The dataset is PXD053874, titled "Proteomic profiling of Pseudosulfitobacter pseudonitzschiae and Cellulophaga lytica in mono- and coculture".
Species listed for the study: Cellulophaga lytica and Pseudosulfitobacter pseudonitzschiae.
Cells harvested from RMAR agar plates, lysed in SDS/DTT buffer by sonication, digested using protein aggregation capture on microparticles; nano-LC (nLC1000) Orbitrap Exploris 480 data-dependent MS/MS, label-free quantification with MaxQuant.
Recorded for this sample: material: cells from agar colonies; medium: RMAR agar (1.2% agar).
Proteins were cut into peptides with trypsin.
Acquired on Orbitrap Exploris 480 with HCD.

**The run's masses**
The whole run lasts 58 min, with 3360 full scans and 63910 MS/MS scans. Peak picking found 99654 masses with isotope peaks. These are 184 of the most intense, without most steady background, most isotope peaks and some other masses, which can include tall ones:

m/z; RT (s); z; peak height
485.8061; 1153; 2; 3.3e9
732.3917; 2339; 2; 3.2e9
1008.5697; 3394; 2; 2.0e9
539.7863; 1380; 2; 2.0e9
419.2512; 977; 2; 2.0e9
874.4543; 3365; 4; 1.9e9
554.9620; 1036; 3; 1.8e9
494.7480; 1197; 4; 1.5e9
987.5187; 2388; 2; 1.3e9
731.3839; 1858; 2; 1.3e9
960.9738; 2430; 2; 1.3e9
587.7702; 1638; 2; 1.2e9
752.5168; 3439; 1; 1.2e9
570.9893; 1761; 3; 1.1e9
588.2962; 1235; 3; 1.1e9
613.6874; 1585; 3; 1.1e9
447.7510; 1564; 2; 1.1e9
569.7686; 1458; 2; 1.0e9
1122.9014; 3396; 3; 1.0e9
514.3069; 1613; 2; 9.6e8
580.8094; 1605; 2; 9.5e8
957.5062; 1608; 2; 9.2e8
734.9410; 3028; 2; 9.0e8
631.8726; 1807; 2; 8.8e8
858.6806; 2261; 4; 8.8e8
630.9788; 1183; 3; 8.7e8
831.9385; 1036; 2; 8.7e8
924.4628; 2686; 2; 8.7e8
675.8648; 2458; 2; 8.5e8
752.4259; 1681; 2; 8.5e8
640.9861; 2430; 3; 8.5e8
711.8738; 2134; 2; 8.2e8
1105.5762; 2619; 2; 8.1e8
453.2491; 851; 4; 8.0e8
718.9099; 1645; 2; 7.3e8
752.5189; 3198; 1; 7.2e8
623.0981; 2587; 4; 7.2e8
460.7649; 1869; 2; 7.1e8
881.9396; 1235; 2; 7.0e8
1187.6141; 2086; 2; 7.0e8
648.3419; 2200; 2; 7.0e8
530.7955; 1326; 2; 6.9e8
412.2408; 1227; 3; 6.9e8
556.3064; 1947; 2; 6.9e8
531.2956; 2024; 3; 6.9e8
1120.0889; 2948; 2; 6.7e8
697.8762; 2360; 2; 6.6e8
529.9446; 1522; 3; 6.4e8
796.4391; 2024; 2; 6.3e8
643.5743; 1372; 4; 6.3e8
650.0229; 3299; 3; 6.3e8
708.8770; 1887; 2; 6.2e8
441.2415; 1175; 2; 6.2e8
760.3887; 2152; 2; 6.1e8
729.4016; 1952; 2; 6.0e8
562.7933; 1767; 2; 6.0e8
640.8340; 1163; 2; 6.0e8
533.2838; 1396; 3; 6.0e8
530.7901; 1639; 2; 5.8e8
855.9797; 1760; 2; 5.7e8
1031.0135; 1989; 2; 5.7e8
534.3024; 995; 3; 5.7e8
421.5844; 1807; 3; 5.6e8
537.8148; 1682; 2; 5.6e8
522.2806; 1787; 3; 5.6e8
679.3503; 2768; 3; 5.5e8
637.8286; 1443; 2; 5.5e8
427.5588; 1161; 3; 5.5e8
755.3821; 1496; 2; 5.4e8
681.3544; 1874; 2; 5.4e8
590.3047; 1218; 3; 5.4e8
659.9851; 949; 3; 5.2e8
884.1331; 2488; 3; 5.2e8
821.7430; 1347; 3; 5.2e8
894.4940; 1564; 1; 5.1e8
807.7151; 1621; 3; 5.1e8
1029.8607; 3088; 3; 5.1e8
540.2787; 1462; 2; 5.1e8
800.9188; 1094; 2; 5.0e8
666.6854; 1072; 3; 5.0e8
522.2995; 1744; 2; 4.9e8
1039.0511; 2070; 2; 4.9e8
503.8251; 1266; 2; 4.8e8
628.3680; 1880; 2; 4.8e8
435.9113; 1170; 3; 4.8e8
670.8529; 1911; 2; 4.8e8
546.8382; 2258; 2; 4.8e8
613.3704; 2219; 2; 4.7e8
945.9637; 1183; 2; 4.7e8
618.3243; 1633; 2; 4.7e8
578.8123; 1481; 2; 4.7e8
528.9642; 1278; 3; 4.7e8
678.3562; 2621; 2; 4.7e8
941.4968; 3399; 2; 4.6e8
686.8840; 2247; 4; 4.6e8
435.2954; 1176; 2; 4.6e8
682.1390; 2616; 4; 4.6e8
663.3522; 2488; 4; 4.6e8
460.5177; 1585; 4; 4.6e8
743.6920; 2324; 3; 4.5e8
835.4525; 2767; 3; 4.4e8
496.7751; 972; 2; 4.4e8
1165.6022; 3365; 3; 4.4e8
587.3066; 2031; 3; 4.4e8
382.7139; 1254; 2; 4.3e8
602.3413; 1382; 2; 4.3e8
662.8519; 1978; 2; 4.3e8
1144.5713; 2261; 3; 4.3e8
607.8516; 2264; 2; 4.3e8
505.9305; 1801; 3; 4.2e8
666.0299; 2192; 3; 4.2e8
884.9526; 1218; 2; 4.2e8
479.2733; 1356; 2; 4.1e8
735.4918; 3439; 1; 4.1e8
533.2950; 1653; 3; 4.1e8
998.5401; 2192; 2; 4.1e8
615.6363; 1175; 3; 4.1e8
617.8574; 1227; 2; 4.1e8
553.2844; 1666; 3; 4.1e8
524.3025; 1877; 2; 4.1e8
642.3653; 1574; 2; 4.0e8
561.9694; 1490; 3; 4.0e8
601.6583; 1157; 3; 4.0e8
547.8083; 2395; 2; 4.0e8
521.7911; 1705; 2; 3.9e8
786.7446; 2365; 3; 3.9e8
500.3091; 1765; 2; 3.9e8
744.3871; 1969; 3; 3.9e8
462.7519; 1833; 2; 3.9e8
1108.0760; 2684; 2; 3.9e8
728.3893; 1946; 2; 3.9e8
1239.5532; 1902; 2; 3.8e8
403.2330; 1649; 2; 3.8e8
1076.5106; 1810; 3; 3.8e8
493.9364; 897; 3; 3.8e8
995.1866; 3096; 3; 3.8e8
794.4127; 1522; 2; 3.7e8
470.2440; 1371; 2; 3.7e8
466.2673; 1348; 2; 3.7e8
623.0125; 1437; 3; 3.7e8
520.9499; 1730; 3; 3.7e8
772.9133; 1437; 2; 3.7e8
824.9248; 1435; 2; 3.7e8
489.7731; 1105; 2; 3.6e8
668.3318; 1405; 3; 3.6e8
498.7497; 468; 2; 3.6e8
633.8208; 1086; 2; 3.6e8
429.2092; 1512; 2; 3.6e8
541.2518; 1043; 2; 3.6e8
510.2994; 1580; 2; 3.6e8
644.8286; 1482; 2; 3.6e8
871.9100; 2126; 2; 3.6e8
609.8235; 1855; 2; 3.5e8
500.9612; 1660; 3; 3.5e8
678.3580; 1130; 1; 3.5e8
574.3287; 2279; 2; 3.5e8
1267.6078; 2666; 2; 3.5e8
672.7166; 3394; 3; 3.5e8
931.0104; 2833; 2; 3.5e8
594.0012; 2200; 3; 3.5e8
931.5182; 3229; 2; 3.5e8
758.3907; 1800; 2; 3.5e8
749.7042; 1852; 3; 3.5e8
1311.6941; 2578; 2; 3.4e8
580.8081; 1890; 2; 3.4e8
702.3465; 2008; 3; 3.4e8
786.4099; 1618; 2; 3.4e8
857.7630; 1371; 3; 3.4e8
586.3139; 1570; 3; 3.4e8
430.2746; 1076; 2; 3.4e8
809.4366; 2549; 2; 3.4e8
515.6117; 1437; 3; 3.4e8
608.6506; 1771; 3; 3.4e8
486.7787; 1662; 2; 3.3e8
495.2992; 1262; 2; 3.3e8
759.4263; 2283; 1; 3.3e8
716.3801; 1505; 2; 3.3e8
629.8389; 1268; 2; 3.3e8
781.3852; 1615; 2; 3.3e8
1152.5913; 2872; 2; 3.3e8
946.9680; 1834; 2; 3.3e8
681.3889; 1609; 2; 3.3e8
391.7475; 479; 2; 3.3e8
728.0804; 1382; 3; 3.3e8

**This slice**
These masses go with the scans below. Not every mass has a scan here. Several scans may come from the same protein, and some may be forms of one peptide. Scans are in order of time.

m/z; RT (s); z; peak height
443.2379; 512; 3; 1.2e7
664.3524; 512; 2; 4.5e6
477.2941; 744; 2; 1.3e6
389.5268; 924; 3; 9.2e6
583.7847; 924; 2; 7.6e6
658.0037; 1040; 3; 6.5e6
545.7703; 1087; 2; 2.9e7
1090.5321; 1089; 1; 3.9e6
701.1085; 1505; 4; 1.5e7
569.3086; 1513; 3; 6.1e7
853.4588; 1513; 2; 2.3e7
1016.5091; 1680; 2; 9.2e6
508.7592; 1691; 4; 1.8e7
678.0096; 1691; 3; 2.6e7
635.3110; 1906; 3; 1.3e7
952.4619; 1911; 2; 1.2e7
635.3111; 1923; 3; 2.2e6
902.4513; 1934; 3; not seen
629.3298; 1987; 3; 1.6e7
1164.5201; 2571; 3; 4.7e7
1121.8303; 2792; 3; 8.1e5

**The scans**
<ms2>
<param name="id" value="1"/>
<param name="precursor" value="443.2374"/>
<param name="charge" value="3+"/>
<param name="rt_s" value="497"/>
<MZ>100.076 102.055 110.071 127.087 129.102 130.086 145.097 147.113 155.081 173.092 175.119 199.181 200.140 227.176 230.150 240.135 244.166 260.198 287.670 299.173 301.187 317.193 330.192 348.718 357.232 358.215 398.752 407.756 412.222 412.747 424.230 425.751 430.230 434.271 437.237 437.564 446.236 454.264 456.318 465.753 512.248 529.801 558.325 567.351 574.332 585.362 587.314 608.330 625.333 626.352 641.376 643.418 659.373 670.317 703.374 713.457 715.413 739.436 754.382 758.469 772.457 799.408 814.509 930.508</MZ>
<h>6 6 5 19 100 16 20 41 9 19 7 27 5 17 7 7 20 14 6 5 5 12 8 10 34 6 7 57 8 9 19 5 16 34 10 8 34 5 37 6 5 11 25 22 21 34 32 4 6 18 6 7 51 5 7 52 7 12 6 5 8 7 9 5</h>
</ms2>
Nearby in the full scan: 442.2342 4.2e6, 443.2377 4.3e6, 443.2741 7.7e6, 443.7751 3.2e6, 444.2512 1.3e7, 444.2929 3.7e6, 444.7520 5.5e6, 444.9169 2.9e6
Peaks accounted for: y1 +R 175.119; y3 +AA 317.193; y4 +E 446.236; y5 +K 574.332; y5 2+ 287.670; y6 +E 703.374; y8 +NL 930.508; y8 2+ 465.753; y9 2+ +K 529.801; y10 2+ +D 587.314; y11 3+ +P 424.230; b2 +GP 155.081; b5 +DKN 512.248; b6 +L 625.333; b7 +E 754.382; a2 127.087; precursor-H2O 3+ 437.237; precursor-NH3 3+ 437.564; imm. E 102.055
Interpretation: GPDKNLEKEAAR, 99%
Likely interfering peptide: ATKEPVIK/2 at m/z 443.27, with y1 147.113; b2 173.092; y2 260.198; b3 301.187; b4 430.230; y4 456.318; y5 585.362; b6 626.352; y6 713.457; b7 739.436; y7 814.509

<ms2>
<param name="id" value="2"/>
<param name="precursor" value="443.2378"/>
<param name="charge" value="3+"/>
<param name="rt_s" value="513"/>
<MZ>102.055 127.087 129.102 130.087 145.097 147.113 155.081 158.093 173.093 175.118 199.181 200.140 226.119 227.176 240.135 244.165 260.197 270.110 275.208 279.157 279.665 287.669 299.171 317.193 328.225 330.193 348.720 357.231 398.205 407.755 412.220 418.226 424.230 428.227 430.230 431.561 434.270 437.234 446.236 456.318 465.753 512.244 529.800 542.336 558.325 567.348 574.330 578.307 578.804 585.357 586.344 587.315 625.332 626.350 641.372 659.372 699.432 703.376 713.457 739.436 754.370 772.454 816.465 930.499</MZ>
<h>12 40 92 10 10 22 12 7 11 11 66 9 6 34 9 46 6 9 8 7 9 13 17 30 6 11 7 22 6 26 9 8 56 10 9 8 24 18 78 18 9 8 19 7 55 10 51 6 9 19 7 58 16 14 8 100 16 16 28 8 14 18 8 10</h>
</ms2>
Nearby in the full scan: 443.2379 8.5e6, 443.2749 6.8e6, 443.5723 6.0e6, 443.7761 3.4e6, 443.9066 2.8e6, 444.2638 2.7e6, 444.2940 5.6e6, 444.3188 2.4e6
Same precursor as scan 1 and at about the same time. Recurring here: scan 1's y5, y5 2+, y6, y8, y8 2+, y9 2+, y10 2+ and y11 3+.
Peaks accounted for: y1 +R 175.118; y3 +AA 317.193; y4 +E 446.236; y5 +K 574.330; y5 2+ 287.669; y6 +E 703.376; y7 +L 816.465; y8 +N 930.499; y8 2+ 465.753; y9 2+ +K 529.800; y10 2+ +D 587.315; y11 3+ +P 424.230; b2 +GP 155.081; b3 +D 270.110; b4 +K 398.205; b5 +N 512.244; b6 +L 625.332; b7 +E 754.370; y1-NH3 158.093; y4-H2O 428.227; y5-NH3 2+ 279.157; y10-H2O 2+ 578.307; y10-NH3 2+ 578.804; a2 127.087; precursor-H2O 3+ 437.234; imm. E 102.055
Interpretation: GPDKNLEKEAAR, 99%
Likely interfering peptide: ATKEPVIK/2 at m/z 443.27, with y1 147.113; b2 173.093; y2 260.197; b4 430.230; y4 456.318; y5 585.357; b6 626.350; y6 713.457; b7 739.436

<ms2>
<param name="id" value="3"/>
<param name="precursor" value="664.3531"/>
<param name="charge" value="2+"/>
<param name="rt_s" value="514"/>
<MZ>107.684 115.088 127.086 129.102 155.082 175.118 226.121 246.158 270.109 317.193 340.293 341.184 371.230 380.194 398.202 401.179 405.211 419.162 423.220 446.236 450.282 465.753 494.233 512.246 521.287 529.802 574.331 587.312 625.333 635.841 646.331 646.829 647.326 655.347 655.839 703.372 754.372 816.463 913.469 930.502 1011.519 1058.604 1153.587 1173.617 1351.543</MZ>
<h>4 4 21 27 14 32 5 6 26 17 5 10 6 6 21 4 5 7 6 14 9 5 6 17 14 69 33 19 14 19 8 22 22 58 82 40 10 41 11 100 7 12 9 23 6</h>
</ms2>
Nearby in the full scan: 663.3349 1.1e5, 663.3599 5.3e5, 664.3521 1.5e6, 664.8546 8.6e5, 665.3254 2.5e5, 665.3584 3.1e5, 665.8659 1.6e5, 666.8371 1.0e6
Same neutral mass as scan 2, at another charge and at about the same time. The peaks in common include that scan's y4, y5, y6, y7, y8, y8 2+, y9 2+ and y10 2+.
Peaks accounted for: y1 +R 175.118; y2 +A 246.158; y3 +A 317.193; y4 +E 446.236; y5 +K 574.331; y6 +E 703.372; y7 +L 816.463; y8 +N 930.502; y8 2+ 465.753; y9 +K 1058.604; y9 2+ 529.802; y10 +D 1173.617; y10 2+ 587.312; y11 2+ +P 635.841; b2 +GP 155.082; b3 +D 270.109; b4 +K 398.202; b5 +N 512.246; b6 +L 625.333; b7 +E 754.372; b9 +KE 1011.519; b11 +AA 1153.587; y8-NH3 913.469; y9-NH3 2+ 521.287; b4-H2O 380.194; b5-H2O 494.233; a2 127.086; precursor-H2O 2+ 655.347; precursor-NH3 2+ 655.839; PDK internal 341.184; LEK internal 371.230
Interpretation: GPDKNLEKEAAR, 99%

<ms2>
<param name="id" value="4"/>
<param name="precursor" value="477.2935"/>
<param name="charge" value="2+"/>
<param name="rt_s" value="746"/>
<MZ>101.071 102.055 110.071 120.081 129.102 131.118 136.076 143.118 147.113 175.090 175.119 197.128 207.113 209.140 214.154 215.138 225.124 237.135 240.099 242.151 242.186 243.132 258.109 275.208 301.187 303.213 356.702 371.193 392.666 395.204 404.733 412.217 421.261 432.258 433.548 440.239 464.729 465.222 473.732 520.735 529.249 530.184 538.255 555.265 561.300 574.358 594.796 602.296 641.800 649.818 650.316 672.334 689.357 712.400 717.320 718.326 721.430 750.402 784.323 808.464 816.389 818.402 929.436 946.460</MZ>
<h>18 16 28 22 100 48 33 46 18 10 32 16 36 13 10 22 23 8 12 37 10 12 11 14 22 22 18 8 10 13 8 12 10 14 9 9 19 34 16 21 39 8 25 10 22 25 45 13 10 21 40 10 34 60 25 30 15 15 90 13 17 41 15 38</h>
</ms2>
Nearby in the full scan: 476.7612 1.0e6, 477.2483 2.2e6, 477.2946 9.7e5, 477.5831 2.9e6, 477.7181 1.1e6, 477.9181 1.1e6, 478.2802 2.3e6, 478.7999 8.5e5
Peaks accounted for: y1 +K 147.113; y3 +PG 301.187; y7 712.400; y7 2+ 356.702; b2 +KL 242.186; y1-H2O 129.102; y5-H2O 2+ 242.151; y8-NH3 808.464; y8-NH3 2+ 404.733
Interpretation: KLPNVTPGK, 90%
Likely interfering peptide: LQLEQEQEEKR/3 at m/z 477.25, with y1 175.119; y2 303.213; y3 432.258; y4 561.300; y5 689.357; y6 818.402; y7 946.460

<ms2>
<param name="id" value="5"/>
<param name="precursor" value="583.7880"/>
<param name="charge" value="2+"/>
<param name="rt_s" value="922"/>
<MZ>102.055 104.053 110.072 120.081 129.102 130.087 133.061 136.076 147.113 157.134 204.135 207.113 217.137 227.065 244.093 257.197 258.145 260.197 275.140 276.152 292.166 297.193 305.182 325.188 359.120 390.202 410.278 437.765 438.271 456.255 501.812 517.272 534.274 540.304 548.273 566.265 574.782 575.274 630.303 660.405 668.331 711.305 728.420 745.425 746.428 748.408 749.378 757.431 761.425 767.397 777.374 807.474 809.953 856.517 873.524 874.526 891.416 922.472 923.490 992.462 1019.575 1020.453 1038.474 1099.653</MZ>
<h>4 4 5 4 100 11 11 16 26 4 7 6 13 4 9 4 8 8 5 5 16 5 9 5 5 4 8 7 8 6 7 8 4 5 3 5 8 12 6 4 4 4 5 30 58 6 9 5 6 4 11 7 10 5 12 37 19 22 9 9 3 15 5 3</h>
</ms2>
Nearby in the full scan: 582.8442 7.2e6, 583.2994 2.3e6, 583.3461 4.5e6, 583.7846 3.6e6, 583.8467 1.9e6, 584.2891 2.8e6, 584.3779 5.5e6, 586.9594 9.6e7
Peaks accounted for: y1 +K 147.113; y2 +E 276.152; y3 +N 390.202; y5 +C[+71.0371]F 711.305; y8 2+ +LRD 548.273; b4 456.255; b5 +C[+71.0371] 630.303; b6 +F 777.374; b7 +N 891.416; b8 +E 1020.453; y1-H2O 129.102; y1-NH3 130.087; y2-H2O 258.145; a2 157.134; a6 749.378; a8 992.462; precursor-H2O 2+ 574.782; precursor-NH3 2+ 575.274; imm. E 102.055; imm. F 120.081
Interpretation: ALRDC[+71.0371]FNEK, 90%
Likely interfering peptide: DQDFNKITGK/2 at m/z 583.30, with y2 204.135; b2 244.093; y3 305.182; b3 359.120; y6 660.405; y7 807.474

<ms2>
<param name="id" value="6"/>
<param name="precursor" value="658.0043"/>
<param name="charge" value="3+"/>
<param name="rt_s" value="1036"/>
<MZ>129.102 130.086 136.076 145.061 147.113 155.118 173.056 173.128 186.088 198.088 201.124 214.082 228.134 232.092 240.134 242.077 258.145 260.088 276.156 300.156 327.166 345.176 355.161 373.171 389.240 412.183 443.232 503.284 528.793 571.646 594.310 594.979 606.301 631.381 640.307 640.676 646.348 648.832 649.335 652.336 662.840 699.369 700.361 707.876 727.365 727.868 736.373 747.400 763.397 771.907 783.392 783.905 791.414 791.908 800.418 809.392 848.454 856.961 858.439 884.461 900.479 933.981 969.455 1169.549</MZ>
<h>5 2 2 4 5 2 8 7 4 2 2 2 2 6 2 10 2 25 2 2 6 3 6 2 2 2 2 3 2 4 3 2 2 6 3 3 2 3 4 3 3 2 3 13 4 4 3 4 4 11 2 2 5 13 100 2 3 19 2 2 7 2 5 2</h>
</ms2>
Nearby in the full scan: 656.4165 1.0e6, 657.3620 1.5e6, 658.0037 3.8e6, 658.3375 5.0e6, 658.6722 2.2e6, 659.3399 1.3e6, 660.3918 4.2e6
Peaks accounted for: y1 +K 147.113; y2 +E 276.156; y3 +L 389.240; y4 +N 503.284; y5 +K 631.381; y8 +GPD 900.479; y9 2+ +R 528.793; y10 2+ +M 594.310; y12 2+ +VQ 707.876; y13 2+ +Q 771.907; y14 2+ +G 800.418; y15 2+ +I 856.961; y15 3+ 571.646; b2 +DG 173.056; b3 +S 260.088; b4 +I 373.171; y1-H2O 129.102; y1-NH3 130.086; y2-H2O 258.145; y11-H2O 2+ 649.335; y12-NH3 2+ 699.369; y13-NH3 2+ 763.397; y14-H2O 2+ 791.414; y14-NH3 2+ 791.908; y15-NH3 2+ 848.454; b3-H2O 242.077; b4-H2O 355.161; b5-H2O 412.183; a2 145.061; a3 232.092; a4 345.176; SI-CO internal 173.128; GQ internal 186.088; SI internal 201.124; QV internal 228.134
Interpretation: DGSIGQVQMRGPDKNLEK, 99%
Likely interfering peptide: LADMHTSIEAAR/2 at m/z 657.83, with b3 300.156; y6 646.348; y7 747.400; y8 884.461

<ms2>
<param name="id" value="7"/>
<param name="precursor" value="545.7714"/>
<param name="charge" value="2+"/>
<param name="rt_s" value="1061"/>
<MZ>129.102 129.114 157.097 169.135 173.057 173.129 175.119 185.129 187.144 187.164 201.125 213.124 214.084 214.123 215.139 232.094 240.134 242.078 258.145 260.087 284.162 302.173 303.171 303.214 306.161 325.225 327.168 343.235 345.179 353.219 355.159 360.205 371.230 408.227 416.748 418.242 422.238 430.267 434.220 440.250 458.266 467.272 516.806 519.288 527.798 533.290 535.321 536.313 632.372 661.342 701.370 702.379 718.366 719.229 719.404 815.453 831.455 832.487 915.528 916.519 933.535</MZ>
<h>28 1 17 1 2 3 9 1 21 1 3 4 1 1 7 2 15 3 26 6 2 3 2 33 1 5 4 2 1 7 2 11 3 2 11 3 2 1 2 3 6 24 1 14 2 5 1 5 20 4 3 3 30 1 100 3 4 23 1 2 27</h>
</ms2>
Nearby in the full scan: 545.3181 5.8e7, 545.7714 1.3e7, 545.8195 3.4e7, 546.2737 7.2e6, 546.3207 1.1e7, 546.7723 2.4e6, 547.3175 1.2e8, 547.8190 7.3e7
Peaks accounted for: y1 +R 175.119; y2 +M 306.161; y3 +Q 434.220; y4 +V 533.290; y5 +Q 661.342; y6 +G 718.366; y7 +I 831.455; b2 +DG 173.057; b3 +S 260.087; b3-H2O 242.078; b4-H2O 355.159; a3 232.094; imm. R 129.114
Interpretation: DGSIGQVQMR, 90%
Likely interfering peptide: GVTISITDKR/2 at m/z 545.32, with b2 157.097; b3 258.145; y2 303.214; b4 371.230; y3 418.242; b5 458.266; y4 519.288; y5 632.372; y6 719.404; y7 832.487; y8 933.535

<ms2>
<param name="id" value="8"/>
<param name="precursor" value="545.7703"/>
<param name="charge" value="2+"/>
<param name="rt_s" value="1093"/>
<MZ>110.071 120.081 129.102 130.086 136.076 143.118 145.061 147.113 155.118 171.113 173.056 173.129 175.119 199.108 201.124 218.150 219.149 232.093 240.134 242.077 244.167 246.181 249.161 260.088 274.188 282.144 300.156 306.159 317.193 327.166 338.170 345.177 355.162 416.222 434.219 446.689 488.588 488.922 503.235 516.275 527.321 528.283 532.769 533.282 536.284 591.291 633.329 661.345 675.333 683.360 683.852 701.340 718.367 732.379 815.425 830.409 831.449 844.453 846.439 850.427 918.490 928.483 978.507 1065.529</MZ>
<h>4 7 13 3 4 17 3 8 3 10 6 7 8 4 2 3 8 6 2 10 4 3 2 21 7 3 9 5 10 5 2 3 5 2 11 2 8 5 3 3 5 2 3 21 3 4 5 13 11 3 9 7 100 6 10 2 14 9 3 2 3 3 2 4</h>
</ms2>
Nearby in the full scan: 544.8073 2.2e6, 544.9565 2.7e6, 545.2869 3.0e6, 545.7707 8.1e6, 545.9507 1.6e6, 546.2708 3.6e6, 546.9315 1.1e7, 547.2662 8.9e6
The same precursor as scan 7. Shared peaks include that scan's b3, y1, y2, y3, y4, y5, y6 and y7.
Peaks accounted for: y1 +R 175.119; y2 +M 306.159; y3 +Q 434.219; y4 +V 533.282; y5 +Q 661.345; y6 +G 718.367; y7 +I 831.449; y8 +S 918.490; b2 +DG 173.056; b3 +S 260.088; y6-NH3 701.340; b3-H2O 242.077; b4-H2O 355.162; a2 145.061; a3 232.093; IG-CO internal 143.118; IG internal 171.113; SI-CO internal 173.129; SI internal 201.124
Interpretation: DGSIGQVQMR, 99%

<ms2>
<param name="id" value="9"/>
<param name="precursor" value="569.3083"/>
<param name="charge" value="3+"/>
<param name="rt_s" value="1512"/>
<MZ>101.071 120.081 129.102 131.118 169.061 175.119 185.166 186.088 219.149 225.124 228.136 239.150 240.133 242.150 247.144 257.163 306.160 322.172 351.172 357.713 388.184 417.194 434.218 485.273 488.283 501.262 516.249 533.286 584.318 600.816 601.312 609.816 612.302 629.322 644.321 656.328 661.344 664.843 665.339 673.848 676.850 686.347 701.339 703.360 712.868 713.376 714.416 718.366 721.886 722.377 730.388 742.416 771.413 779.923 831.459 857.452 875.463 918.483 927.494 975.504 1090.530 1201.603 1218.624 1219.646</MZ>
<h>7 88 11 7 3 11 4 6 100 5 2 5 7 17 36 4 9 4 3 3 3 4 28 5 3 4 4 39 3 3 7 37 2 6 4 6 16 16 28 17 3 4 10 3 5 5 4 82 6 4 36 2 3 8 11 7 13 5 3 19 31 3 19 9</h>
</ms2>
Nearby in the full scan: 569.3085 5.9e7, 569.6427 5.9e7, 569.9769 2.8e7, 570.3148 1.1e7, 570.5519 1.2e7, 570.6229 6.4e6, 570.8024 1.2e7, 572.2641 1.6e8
Against scan 7, this peptide measures about 615.37 Da heavier. The peaks in common include that scan's y1, y2, y3, y4, y5, y6 and y7. Moved by the same mass: that scan's b3 to 875.463 (b8 here).
Peaks accounted for: y1 +R 175.119; y2 +M 306.160; y3 +Q 434.218; y4 +V 533.286; y5 +Q 661.344; y6 +G 718.366; y7 +I 831.459; y8 +S 918.483; y9 +G 975.504; y10 +D 1090.530; y11 +K 1218.624; y11 2+ 609.816; y12 2+ +Q 673.848; y13 2+ +I 730.388; y14 2+ +V 779.923; b2 +FV 247.144; b4 +IQ 488.283; b8 875.463; y3-NH3 417.194; y5-NH3 644.321; y6-NH3 701.339; y6-NH3 2+ 351.172; y11-NH3 1201.603; y11-H2O 2+ 600.816; y12-H2O 2+ 664.843; y12-NH3 2+ 665.339; b8-H2O 857.452; a2 219.149; GQ internal 186.088; QV internal 228.136; IQ internal 242.150; QK internal 257.163; KDGS internal 388.184; IQKD internal 485.273; imm. Q 101.071; imm. F 120.081
Interpretation: FVIQKDGSIGQVQMR, 99%

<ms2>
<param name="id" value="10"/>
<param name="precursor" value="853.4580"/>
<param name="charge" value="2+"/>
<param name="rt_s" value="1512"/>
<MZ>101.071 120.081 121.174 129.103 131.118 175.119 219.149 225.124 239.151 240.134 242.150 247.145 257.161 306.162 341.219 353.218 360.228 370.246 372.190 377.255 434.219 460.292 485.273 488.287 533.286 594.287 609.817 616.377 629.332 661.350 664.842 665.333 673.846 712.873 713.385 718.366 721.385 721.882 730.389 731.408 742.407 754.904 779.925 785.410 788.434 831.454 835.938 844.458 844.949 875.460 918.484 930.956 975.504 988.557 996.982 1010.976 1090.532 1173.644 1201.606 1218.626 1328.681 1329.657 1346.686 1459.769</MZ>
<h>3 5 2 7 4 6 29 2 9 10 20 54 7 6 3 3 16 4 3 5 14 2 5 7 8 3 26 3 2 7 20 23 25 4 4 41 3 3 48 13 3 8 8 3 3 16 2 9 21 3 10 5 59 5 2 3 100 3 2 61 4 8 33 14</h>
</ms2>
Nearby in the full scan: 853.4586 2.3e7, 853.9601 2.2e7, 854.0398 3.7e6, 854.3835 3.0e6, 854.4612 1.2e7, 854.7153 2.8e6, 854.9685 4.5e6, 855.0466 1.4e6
Same neutral mass as scan 9, in a different charge state and at about the same time. The peaks in common include scan 9's y8, y9, y10, y11, y11 2+, y12 2+, y13 2+ and y14 2+.
Peaks accounted for: y1 +R 175.119; y2 +M 306.162; y3 +Q 434.219; y4 +V 533.286; y5 +Q 661.350; y6 +G 718.366; y7 +I 831.454; y8 +S 918.484; y9 +G 975.504; y10 +D 1090.532; y11 +K 1218.626; y11 2+ 609.817; y12 +Q 1346.686; y12 2+ 673.846; y13 +I 1459.769; y13 2+ 730.389; y14 2+ +V 779.925; b2 +FV 247.145; b3 +I 360.228; b4 +Q 488.287; b5 +K 616.377; b6 +D 731.408; b7 +G 788.434; b8 +S 875.460; y11-NH3 1201.606; y12-H2O 1328.681; y12-NH3 1329.657; y12-H2O 2+ 664.842; y12-NH3 2+ 665.333; y13-H2O 2+ 721.385; y13-NH3 2+ 721.882; a2 219.149; a4 460.292; precursor-H2O 2+ 844.458; precursor-NH3 2+ 844.949; IQ internal 242.150; QK internal 257.161; VIQ internal 341.219; IQK internal 370.246; QKD internal 372.190; IQKD internal 485.273; imm. Q 101.071; imm. F 120.081
Interpretation: FVIQKDGSIGQVQMR, 99%

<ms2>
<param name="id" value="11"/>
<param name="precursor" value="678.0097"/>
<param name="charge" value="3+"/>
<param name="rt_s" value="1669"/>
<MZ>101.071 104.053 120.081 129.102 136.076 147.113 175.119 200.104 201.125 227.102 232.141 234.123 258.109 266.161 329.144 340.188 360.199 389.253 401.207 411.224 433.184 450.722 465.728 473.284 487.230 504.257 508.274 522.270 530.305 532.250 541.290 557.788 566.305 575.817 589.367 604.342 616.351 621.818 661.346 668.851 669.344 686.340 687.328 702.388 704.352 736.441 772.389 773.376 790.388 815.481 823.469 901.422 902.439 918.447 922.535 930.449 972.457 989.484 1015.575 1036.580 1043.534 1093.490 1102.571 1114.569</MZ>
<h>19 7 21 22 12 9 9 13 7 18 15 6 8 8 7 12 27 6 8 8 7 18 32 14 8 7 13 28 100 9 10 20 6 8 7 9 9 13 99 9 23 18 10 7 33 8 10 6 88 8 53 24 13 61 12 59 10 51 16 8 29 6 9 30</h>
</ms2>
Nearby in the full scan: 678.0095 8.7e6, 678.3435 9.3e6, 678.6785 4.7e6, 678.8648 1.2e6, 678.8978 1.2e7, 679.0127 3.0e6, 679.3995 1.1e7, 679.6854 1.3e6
Peaks accounted for: y1 +R 175.119; y2 +G 232.141; y3 +Q 360.199; y4 +I 473.284; y5 +G 530.305; y6 +M 661.346; y7 +E 790.388; y8 +Q 918.447; y9 +A 989.484; y10 +I 1102.571; b2 +KH 266.161; b4 +FQ 541.290; b5 +Y 704.352; b6 2+ +P 401.207; b7 +E 930.449; b7 2+ 465.728; b8 +I 1043.534; b8 2+ 522.270; b9 +A 1114.569; b9 2+ 557.788; b10 2+ +Q 621.818; b11 2+ +E 686.340; y8-NH3 901.422; y8-H2O 2+ 450.722; y9-NH3 972.457; b5-NH3 687.328; AQ internal 200.104; PE internal 227.102; QE internal 258.109; AQE internal 329.144; PEI internal 340.188; PEIA internal 411.224; imm. Q 101.071; imm. M 104.053; imm. F 120.081; imm. Y 136.076
Interpretation: KHFQYPEIAQEMGIQGR, 99%

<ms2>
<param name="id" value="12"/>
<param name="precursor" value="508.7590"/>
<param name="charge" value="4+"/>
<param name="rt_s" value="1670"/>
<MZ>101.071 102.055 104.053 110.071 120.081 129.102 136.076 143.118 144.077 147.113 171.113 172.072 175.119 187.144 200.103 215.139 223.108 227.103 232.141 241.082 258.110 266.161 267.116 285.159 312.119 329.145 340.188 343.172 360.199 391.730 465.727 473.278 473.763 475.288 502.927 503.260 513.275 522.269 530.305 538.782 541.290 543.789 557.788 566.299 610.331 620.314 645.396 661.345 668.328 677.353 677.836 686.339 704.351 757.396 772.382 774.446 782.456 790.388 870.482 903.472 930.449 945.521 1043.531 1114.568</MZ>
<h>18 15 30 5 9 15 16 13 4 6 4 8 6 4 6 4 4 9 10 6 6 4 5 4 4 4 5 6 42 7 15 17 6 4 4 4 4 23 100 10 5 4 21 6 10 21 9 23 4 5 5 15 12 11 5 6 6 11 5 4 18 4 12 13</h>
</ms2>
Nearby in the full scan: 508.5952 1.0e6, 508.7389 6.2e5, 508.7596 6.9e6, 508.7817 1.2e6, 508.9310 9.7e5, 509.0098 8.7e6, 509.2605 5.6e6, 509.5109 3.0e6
The same neutral mass as scan 11, at another charge and at about the same time. Recurring here: that scan's b9 2+, b11 2+, y1, y2, y3, y5, y6 and y7.
Peaks accounted for: y1 +R 175.119; y2 +G 232.141; y3 +Q 360.199; y5 +GI 530.305; y6 +M 661.345; y7 +E 790.388; b2 +KH 266.161; b4 +FQ 541.290; b5 +Y 704.351; b7 +PE 930.449; b7 2+ 465.727; b8 +I 1043.531; b8 2+ 522.269; b9 +A 1114.568; b9 2+ 557.788; b11 2+ +QE 686.339; y3-NH3 343.172; y5-NH3 513.275; y7-H2O 772.382; GI-CO internal 143.118; GI internal 171.113; AQ internal 200.103; PE internal 227.103; QE internal 258.110; AQE internal 329.145; PEI internal 340.188; PEIAQE internal 668.328; imm. Q 101.071; imm. E 102.055; imm. M 104.053; imm. H 110.071; imm. F 120.081; imm. Y 136.076
Interpretation: KHFQYPEIAQEMGIQGR, 99%

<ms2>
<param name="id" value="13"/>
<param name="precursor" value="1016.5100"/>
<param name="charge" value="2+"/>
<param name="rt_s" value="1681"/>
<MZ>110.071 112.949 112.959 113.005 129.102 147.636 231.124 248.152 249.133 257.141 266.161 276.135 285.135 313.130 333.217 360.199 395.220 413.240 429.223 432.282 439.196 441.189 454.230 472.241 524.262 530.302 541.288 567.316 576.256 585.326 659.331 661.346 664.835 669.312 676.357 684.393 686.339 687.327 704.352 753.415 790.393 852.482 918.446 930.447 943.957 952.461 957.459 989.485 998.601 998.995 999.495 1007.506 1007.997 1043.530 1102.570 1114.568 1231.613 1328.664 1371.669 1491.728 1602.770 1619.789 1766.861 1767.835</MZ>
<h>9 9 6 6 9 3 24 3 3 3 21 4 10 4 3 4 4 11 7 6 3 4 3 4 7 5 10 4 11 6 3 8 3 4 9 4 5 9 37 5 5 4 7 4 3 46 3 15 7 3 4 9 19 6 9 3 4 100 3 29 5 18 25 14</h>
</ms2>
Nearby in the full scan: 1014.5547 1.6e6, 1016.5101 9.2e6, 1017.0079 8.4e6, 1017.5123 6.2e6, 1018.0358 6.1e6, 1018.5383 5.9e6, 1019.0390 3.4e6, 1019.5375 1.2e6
Same neutral mass as scan 12, in a different charge state and at about the same time. The peaks in common include scan 12's b7, b8, b9, b11 2+, y3, y5, y6 and y7.
Peaks accounted for: y3 +QGR 360.199; y5 +GI 530.302; y6 +M 661.346; y7 +E 790.393; y8 +Q 918.446; y9 +A 989.485; y10 +I 1102.570; y11 +E 1231.613; y12 +P 1328.664; y12 2+ 664.835; y13 +Y 1491.728; y14 +Q 1619.789; y15 +F 1766.861; y16 2+ +H 952.461; b2 +KH 266.161; b4 +FQ 541.288; b5 +Y 704.352; b7 +PE 930.447; b8 +I 1043.530; b9 +A 1114.568; b11 +QE 1371.669; b11 2+ 686.339; y14-NH3 1602.770; b2-H2O 248.152; b2-NH3 249.133; b3-H2O 395.220; b4-NH3 524.262; b5-NH3 687.327; a5 676.357; precursor-H2O 2+ 1007.506; precursor-NH3 2+ 1007.997; HF-CO internal 257.141; FQ internal 276.135; HF internal 285.135; FQY internal 439.196; HFQY internal 576.256; imm. H 110.071
Interpretation: KHFQYPEIAQEMGIQGR, 99%

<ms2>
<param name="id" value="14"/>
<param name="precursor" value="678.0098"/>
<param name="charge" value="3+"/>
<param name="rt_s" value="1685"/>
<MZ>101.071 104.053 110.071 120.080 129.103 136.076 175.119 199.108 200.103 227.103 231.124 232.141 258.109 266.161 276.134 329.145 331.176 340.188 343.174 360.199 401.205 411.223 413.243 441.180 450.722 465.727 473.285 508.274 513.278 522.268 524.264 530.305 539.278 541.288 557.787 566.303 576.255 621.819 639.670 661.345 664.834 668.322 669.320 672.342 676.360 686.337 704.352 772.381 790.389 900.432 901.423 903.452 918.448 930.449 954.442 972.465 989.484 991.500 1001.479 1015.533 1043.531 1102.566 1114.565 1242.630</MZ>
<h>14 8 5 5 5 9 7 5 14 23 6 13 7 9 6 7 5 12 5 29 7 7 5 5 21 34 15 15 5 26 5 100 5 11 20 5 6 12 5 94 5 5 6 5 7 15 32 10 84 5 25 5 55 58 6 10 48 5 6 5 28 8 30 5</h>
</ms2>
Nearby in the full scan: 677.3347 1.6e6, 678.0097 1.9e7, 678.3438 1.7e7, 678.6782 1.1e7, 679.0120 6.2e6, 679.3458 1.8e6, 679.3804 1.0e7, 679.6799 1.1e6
Same precursor as scan 11 and at about the same time. The peaks in common include that scan's y3, y4, y5, y6, y7, y8, y9 and y10.
Peaks accounted for: y1 +R 175.119; y2 +G 232.141; y3 +Q 360.199; y4 +I 473.285; y5 +G 530.305; y6 +M 661.345; y6 2+ 331.176; y7 +E 790.389; y8 +Q 918.448; y9 +A 989.484; y10 +I 1102.566; y12 2+ +PE 664.834; b2 +KH 266.161; b4 +FQ 541.288; b5 +Y 704.352; b6 2+ +P 401.205; b7 +E 930.449; b7 2+ 465.727; b8 +I 1043.531; b8 2+ 522.268; b9 +A 1114.565; b9 2+ 557.787; b10 +Q 1242.630; b10 2+ 621.819; b11 2+ +E 686.337; y3-NH3 343.174; y5-NH3 513.278; y7-H2O 772.381; y8-H2O 900.432; y8-NH3 901.423; y8-H2O 2+ 450.722; y9-NH3 972.465; b4-NH3 524.264; a5 676.360; a8 1015.533; PE-CO internal 199.108; AQ internal 200.103; PE internal 227.103; QE internal 258.109; FQ internal 276.134; AQE internal 329.145; PEI internal 340.188; PEIA internal 411.223; HFQY internal 576.255; PEIAQE internal 668.322; imm. Q 101.071; imm. M 104.053; imm. H 110.071; imm. F 120.080; imm. Y 136.076
Interpretation: KHFQYPEIAQEMGIQGR, 99%

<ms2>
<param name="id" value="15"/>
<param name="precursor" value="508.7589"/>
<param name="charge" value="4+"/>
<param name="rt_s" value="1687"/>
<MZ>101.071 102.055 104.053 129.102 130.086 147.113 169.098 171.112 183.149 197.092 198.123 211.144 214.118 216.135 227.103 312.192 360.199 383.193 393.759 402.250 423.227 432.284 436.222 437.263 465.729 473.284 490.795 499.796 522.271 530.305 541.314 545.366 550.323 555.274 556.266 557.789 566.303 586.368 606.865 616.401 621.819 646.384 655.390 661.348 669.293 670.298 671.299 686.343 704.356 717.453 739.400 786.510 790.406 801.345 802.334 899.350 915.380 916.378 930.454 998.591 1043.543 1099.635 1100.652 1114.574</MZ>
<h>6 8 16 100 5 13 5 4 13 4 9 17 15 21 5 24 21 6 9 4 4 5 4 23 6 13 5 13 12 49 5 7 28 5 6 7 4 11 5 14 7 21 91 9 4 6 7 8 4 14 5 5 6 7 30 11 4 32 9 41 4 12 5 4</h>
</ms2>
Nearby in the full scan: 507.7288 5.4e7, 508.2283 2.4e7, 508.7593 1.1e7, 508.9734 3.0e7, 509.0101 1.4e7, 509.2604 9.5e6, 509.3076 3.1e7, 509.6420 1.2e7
Same precursor as scan 12 and at about the same time. The peaks in common include that scan's b8, b8 2+, b9, b9 2+, b11 2+, y3, y5 and y6.
Peaks accounted for: y3 +QGR 360.199; y4 +I 473.284; y5 +G 530.305; y6 +M 661.348; b5 704.356; b7 +PE 930.454; b7 2+ 465.729; b8 +I 1043.543; b8 2+ 522.271; b9 +A 1114.574; b9 2+ 557.789; b10 2+ +Q 621.819; b11 2+ +E 686.343; imm. Q 101.071; imm. E 102.055; imm. M 104.053
Interpretation: KHFQYPEIAQEMGIQGR, 99%
Likely interfering peptide: SKPLTPDGLKDILK/3 at m/z 508.97, with y1 147.113; b2 216.135; y5 616.401; b7 739.400; y7 786.510; y9 998.591; y10 1099.635

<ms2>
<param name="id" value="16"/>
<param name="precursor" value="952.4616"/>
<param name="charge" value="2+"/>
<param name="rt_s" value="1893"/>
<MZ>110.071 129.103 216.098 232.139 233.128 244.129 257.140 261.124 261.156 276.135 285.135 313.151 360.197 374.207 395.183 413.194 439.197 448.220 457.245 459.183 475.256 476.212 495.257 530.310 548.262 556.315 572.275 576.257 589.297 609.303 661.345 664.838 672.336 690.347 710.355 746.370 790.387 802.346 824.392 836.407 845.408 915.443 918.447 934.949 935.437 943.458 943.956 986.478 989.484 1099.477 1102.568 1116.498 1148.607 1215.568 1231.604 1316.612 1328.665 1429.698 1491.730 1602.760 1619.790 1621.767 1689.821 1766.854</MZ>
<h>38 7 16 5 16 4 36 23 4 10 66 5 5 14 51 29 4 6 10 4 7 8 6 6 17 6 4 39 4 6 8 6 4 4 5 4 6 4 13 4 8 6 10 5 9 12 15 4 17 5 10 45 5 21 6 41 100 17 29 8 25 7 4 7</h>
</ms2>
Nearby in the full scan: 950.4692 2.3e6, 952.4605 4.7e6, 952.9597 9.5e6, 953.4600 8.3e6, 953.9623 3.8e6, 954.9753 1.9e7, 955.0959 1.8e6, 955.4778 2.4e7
Against scan 13, the neutral mass is about 128.10 Da lighter. The peaks in common include scan 13's y9, y10, y11, y12, y12 2+, y13, y14 and y15. Moved by the same mass: that scan's b4 to 413.194 (b3 here), b5 to 576.257 (b4 here), b7 to 802.346 (b6 here), b8 to 915.443 (b7 here), b9 to 986.478 (b8 here).
Peaks accounted for: y2 +GR 232.139; y3 +Q 360.197; y5 +GI 530.310; y6 +M 661.345; y7 +E 790.387; y8 +Q 918.447; y9 +A 989.484; y10 +I 1102.568; y11 +E 1231.604; y12 +P 1328.665; y12 2+ 664.838; y13 +Y 1491.730; y13 2+ 746.370; y14 +Q 1619.790; y15 +F 1766.854; b2 +HF 285.135; b3 +Q 413.194; b4 +Y 576.257; b6 +PE 802.346; b7 +I 915.443; b8 +A 986.478; y14-NH3 1602.760; b3-H2O 395.183; a2 257.140; a4 548.262; precursor-H2O 2+ 943.458; precursor-NH3 2+ 943.956; YP-CO internal 233.128; YP internal 261.124; FQ internal 276.135; FQY internal 439.197; imm. H 110.071
Interpretation: HFQYPEIAQEMGIQGR, 99%

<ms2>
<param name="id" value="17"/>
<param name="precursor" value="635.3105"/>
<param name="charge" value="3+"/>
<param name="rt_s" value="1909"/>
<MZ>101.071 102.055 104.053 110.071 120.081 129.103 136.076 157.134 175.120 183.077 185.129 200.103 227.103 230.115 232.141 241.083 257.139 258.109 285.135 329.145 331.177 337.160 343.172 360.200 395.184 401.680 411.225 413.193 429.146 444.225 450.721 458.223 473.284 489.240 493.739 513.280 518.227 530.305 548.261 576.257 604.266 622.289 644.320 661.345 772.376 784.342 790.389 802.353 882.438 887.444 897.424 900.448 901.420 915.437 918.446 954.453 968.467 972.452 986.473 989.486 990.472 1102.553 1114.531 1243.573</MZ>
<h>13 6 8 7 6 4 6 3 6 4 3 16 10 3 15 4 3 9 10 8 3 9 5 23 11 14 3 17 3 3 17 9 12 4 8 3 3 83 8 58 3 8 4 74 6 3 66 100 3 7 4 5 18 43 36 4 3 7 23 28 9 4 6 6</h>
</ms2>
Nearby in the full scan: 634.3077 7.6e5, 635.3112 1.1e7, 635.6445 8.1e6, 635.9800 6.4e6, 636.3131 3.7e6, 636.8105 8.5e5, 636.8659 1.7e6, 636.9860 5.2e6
Same neutral mass as scan 16, in a different charge state and at about the same time. Shared peaks include that scan's b8, y2, y3, y5, y6, y7, y8 and y9.
Peaks accounted for: y1 +R 175.120; y2 +G 232.141; y3 +Q 360.200; y4 +I 473.284; y5 +G 530.305; y6 +M 661.345; y6 2+ 331.177; y7 +E 790.389; y8 +Q 918.446; y9 +A 989.486; b2 +HF 285.135; b3 +Q 413.193; b4 +Y 576.257; b5 2+ +P 337.160; b6 +E 802.353; b6 2+ 401.680; b7 +I 915.437; b7 2+ 458.223; b8 +A 986.473; b8 2+ 493.739; b9 +Q 1114.531; b10 +E 1243.573; b10 2+ 622.289; y3-NH3 343.172; y5-NH3 513.280; y6-NH3 644.320; y7-H2O 772.376; y8-NH3 901.420; y8-H2O 2+ 450.721; y9-NH3 972.452; b3-H2O 395.184; b6-H2O 784.342; b7-H2O 897.424; b8-H2O 968.467; a2 257.139; a4 548.261; a7 887.444; IA-CO internal 157.134; IA internal 185.129; AQ internal 200.103; PE internal 227.103; QE-CO internal 230.115; QE internal 258.109; AQE internal 329.145; PEIA internal 411.225; QYPE internal 518.227; imm. Q 101.071; imm. E 102.055; imm. M 104.053; imm. H 110.071; imm. F 120.081; imm. Y 136.076
Interpretation: HFQYPEIAQEMGIQGR, 99%

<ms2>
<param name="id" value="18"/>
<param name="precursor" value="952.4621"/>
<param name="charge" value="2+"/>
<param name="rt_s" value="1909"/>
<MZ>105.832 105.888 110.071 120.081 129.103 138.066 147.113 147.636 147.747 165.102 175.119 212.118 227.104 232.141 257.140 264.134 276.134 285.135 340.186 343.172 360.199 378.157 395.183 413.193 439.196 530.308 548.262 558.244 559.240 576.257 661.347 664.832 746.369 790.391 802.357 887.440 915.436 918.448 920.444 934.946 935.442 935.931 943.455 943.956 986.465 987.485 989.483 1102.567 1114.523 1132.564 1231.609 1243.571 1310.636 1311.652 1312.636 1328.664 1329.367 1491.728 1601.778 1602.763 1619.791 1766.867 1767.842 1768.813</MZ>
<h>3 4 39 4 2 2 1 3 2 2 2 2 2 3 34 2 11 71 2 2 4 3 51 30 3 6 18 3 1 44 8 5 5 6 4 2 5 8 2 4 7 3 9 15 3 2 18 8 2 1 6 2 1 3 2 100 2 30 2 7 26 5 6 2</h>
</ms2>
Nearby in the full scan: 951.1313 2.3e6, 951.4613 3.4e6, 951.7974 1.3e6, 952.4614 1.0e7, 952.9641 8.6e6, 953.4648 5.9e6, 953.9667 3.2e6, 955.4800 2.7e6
Same neutral mass as scan 17, in a different charge state and at about the same time. Shared peaks include scan 17's y1, y2, y3, y5, y6, y7, y8 and y9.
Peaks accounted for: y1 +R 175.119; y2 +G 232.141; y3 +Q 360.199; y5 +GI 530.308; y6 +M 661.347; y7 +E 790.391; y8 +Q 918.448; y9 +A 989.483; y10 +I 1102.567; y11 +E 1231.609; y12 +P 1328.664; y12 2+ 664.832; y13 +Y 1491.728; y13 2+ 746.369; y14 +Q 1619.791; y15 +F 1766.867; b2 +HF 285.135; b3 +Q 413.193; b4 +Y 576.257; b6 +PE 802.357; b7 +I 915.436; b8 +A 986.465; b9 +Q 1114.523; b10 +E 1243.571; y3-NH3 343.172; y12-NH3 1311.652; y14-H2O 1601.778; y14-NH3 1602.763; b3-H2O 395.183; b4-H2O 558.244; a2 257.140; a4 548.262; a7 887.440; precursor-H2O 2+ 943.455; precursor-NH3 2+ 943.956; PE internal 227.104; FQ internal 276.134; PEI internal 340.186; FQY internal 439.196; imm. H 110.071; imm. F 120.081
Interpretation: HFQYPEIAQEMGIQGR, 99%

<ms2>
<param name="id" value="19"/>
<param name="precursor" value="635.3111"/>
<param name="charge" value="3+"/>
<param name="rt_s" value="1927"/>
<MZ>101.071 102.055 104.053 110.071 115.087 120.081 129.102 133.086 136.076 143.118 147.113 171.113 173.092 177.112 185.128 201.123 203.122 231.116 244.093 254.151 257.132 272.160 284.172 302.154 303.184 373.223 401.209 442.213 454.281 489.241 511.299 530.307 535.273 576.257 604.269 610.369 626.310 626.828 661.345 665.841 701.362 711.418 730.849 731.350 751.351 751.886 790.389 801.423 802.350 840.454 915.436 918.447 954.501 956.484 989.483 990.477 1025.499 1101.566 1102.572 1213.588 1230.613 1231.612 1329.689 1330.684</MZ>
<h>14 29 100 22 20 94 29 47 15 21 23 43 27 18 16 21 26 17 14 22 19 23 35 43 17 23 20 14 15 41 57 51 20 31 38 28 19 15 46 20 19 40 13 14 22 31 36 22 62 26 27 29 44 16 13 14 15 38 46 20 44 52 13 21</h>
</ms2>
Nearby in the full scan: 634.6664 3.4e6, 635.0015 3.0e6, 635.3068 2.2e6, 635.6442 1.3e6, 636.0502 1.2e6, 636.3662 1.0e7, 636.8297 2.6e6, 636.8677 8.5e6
The same precursor as scan 17 and at about the same time. Recurring here: scan 17's b4, b6, b7, y5, y6, y7, y8 and y9.
Peaks accounted for: y5 530.307; y6 +M 661.345; y7 +E 790.389; y8 +Q 918.447; y9 +A 989.483; y10 +I 1102.572; y11 +E 1231.612; b4 576.257; b6 +PE 802.350; b7 +I 915.436; imm. Q 101.071; imm. E 102.055; imm. M 104.053; imm. H 110.071; imm. F 120.081; imm. Y 136.076
Interpretation: HFQYPEIAQEMGIQGR, 99%
Likely interfering peptide: IGMVTAVEFNETVGGIHK/3 at m/z 634.67, with y1 147.113; b2 171.113; y2 284.172; b3 302.154; y4 454.281; y5 511.299; y6 610.369; y7 711.418; b8 801.423; y8 840.454; y9 954.501; y10 1101.566; y11 1230.613

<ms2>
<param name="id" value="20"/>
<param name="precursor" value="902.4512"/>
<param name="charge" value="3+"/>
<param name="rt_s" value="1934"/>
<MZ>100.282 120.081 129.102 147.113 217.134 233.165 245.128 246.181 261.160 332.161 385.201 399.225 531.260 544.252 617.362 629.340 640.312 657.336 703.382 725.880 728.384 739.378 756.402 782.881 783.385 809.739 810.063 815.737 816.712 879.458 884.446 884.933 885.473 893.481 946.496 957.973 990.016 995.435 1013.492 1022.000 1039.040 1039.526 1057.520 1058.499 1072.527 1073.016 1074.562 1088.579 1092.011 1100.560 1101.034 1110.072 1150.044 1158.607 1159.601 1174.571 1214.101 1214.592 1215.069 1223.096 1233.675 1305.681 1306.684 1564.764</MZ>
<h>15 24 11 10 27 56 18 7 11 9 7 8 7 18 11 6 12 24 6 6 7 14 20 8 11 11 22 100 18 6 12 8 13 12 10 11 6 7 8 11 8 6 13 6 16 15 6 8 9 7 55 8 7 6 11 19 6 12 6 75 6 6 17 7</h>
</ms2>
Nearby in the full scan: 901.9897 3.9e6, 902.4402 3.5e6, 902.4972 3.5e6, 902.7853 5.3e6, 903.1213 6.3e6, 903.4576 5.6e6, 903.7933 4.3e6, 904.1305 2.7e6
Peaks accounted for: none made
Interpretation: no confident match

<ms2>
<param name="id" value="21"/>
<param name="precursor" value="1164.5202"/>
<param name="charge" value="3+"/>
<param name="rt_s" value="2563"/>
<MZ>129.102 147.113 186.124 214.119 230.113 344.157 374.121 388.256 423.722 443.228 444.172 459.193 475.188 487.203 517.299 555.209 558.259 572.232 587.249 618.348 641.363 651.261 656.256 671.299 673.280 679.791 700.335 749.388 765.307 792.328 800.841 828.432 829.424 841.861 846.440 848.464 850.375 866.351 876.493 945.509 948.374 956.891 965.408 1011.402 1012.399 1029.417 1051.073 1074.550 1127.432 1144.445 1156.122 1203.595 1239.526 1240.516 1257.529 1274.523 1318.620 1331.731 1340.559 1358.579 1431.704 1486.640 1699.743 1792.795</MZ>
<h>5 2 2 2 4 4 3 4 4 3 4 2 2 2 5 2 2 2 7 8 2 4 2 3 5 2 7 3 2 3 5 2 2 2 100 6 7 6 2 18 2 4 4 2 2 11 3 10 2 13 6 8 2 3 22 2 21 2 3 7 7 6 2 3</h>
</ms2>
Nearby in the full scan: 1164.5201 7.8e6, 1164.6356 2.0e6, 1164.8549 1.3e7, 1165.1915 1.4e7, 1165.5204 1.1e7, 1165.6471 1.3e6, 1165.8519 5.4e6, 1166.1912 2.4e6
Peaks accounted for: y1 +K 147.113; y3 +QI 388.256; y4 +E 517.299; y5 +T 618.348; y6 +M 749.388; y7 +P 846.440; y7 2+ 423.722; y8 +V 945.509; y9 +E 1074.550; y10 +E 1203.595; y11 +D 1318.620; y12 +L 1431.704; y15 +DDM 1792.795; b5 651.261; b6 +N 765.307; b7 +T 866.351; b8 +Y 1029.417; b9 +D 1144.445; b10 +I 1257.529; b11 +T 1358.579; b11 2+ 679.791; b12 +Q 1486.640; b13 2+ +N 800.841; b14 +V 1699.743; b14 2+ 850.375; b16 2+ +DD 965.408; y1-H2O 129.102; y7-H2O 828.432; b8-H2O 1011.402; b8-NH3 1012.399; b10-H2O 1239.526; b11-H2O 1340.559; b13-NH3 2+ 792.328; b14-NH3 2+ 841.861; b16-NH3 2+ 956.891; NV-CO internal 186.124; NV internal 214.119; TQ internal 230.113; TQN internal 344.157; DEE internal 374.121; TQNV internal 443.228; NVDD internal 444.172; PMTE internal 459.193; DDML internal 475.188; LDEE internal 487.203; PMTEQ internal 587.249; PMTEQI internal 700.335
Interpretation: KYDEDNTYDITQNVDDMLDEEVPMTEQIK, 99%

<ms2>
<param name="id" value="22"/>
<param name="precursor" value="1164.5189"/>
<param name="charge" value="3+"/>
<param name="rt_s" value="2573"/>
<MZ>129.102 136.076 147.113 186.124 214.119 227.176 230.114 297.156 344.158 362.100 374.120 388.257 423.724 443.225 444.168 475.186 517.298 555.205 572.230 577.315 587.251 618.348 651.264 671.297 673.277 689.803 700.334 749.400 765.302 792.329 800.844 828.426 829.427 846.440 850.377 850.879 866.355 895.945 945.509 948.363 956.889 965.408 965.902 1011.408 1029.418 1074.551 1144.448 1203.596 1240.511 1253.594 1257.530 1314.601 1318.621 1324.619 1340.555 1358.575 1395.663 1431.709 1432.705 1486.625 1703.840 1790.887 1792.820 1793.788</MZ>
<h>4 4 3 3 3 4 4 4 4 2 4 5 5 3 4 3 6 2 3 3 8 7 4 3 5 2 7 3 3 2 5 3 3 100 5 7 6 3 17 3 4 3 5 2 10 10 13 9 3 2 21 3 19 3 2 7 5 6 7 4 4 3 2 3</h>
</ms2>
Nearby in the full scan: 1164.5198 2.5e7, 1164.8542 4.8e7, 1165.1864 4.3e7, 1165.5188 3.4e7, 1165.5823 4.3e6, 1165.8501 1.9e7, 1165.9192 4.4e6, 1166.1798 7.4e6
The same precursor as scan 21 and at about the same time. Recurring here: scan 21's y5, y7, y7 2+, y8, y9, y10, y11 and y12.
Peaks accounted for: y1 +K 147.113; y3 +QI 388.257; y4 +E 517.298; y5 +T 618.348; y7 +PM 846.440; y7 2+ 423.724; y8 +V 945.509; y9 +E 1074.551; y10 +E 1203.596; y11 +D 1318.621; y12 +L 1431.709; b5 651.264; b6 +N 765.302; b7 +T 866.355; b8 +Y 1029.418; b9 +D 1144.448; b10 +I 1257.530; b11 +T 1358.575; b12 +Q 1486.625; b13 2+ +N 800.844; b14 2+ +V 850.377; b16 2+ +DD 965.408; y1-H2O 129.102; y7-H2O 828.426; b8-H2O 1011.408; b10-NH3 1240.511; b11-H2O 1340.555; b13-NH3 2+ 792.329; b16-NH3 2+ 956.889; NV-CO internal 186.124; NV internal 214.119; TQ internal 230.114; TQN internal 344.158; DDM internal 362.100; DEE internal 374.120; TQNV internal 443.225; DDML internal 475.186; PMTEQ internal 587.251; PMTEQI internal 700.334; imm. Y 136.076; y7-H2O M+1 829.427; b14 2+ M+1 850.879; b16 2+ M+1 965.902; y12 M+1 1432.705
Interpretation: KYDEDNTYDITQNVDDMLDEEVPMTEQIK, 99%

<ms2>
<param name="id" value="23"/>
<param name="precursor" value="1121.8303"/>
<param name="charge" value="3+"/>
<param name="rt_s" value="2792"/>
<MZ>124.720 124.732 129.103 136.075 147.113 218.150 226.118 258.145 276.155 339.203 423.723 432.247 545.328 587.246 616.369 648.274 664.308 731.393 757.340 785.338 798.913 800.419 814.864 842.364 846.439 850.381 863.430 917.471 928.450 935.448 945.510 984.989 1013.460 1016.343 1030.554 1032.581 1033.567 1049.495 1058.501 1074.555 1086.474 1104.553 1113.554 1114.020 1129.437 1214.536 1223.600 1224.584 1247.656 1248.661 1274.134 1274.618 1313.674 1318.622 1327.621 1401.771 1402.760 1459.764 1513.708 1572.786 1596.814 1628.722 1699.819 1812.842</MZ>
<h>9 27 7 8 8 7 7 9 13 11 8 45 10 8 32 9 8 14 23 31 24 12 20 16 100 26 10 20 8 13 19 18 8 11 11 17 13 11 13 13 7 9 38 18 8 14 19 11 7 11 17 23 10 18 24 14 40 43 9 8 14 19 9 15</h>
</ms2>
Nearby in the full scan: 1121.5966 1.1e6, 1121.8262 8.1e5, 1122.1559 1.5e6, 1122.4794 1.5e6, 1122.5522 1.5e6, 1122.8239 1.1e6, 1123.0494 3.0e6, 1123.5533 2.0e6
Compared with scan 22, this peptide measures about 128.07 Da lighter. Recurring here: that scan's y1, y7, y7 2+, y8, y9 and y11.
Peaks accounted for: y1 +K 147.113; y7 846.439; y7 2+ 423.723; y8 +V 945.510; y9 +E 1074.555; y11 +DE 1318.622; b8 1016.343; b9 +I 1129.437; y1-H2O 129.103; imm. Y 136.075
Interpretation: YDEDNTYDITQNVDDMLDEEVPMTEQIK, 90%
Likely interfering peptide: AGFGWEHGPFQIWDAIGVEK/2 at m/z 1122.55, with y2 276.155; y4 432.247; y5 545.328; y6 616.369; b6 648.274; y7 731.393; b7 785.338; b8 842.364; y8 917.471; y9 1030.554; b10 1086.474; b11 1214.536; b12 1327.621; y13 1459.764; b13 1513.708; y14 1596.814; b14 1628.722; b16 1812.842

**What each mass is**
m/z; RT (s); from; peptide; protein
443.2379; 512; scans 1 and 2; GPDKNLEKEAAR; TonB family protein (F0RCK6)
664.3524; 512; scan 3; GPDKNLEKEAAR; TonB family protein (F0RCK6)
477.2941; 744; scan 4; KLPNVTPGK; a variant or close relative of TonB family protein (F0RCK6)
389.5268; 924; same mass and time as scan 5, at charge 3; ALRDC[+71.0371]FNEK; TonB family protein (F0RCK6)
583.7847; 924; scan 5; ALRDC[+71.0371]FNEK; TonB family protein (F0RCK6)
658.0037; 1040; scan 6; DGSIGQVQMRGPDKNLEK; TonB family protein (F0RCK6)
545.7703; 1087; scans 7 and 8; DGSIGQVQMR; TonB family protein (F0RCK6)
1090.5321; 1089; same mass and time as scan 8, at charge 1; DGSIGQVQMR; TonB family protein (F0RCK6)
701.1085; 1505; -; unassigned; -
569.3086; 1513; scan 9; FVIQKDGSIGQVQMR; TonB family protein (F0RCK6)
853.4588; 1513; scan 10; FVIQKDGSIGQVQMR; TonB family protein (F0RCK6)
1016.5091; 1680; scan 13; KHFQYPEIAQEMGIQGR; TonB family protein (F0RCK6)
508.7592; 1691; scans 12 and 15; KHFQYPEIAQEMGIQGR; TonB family protein (F0RCK6)
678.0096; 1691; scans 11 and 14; KHFQYPEIAQEMGIQGR; TonB family protein (F0RCK6)
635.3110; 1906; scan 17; HFQYPEIAQEMGIQGR; TonB family protein (F0RCK6)
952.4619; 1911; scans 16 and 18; HFQYPEIAQEMGIQGR; TonB family protein (F0RCK6)
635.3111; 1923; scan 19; HFQYPEIAQEMGIQGR; TonB family protein (F0RCK6)
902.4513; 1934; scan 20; unassigned; -
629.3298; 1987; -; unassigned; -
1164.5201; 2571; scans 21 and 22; KYDEDNTYDITQNVDDMLDEEVPMTEQIK; TonB family protein (F0RCK6)
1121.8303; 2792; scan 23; YDEDNTYDITQNVDDMLDEEVPMTEQIK; TonB family protein (F0RCK6)

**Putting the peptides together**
- Scans 1, 2, 3, 4, 5, 6, 7, 8, 9, 10, 11, 12, 13, 14, 15, 16, 17, 18, 19, 21, 22 and 23: 10 peptides of TonB family protein (Celly_1880, F0RCK6) or of its close relatives.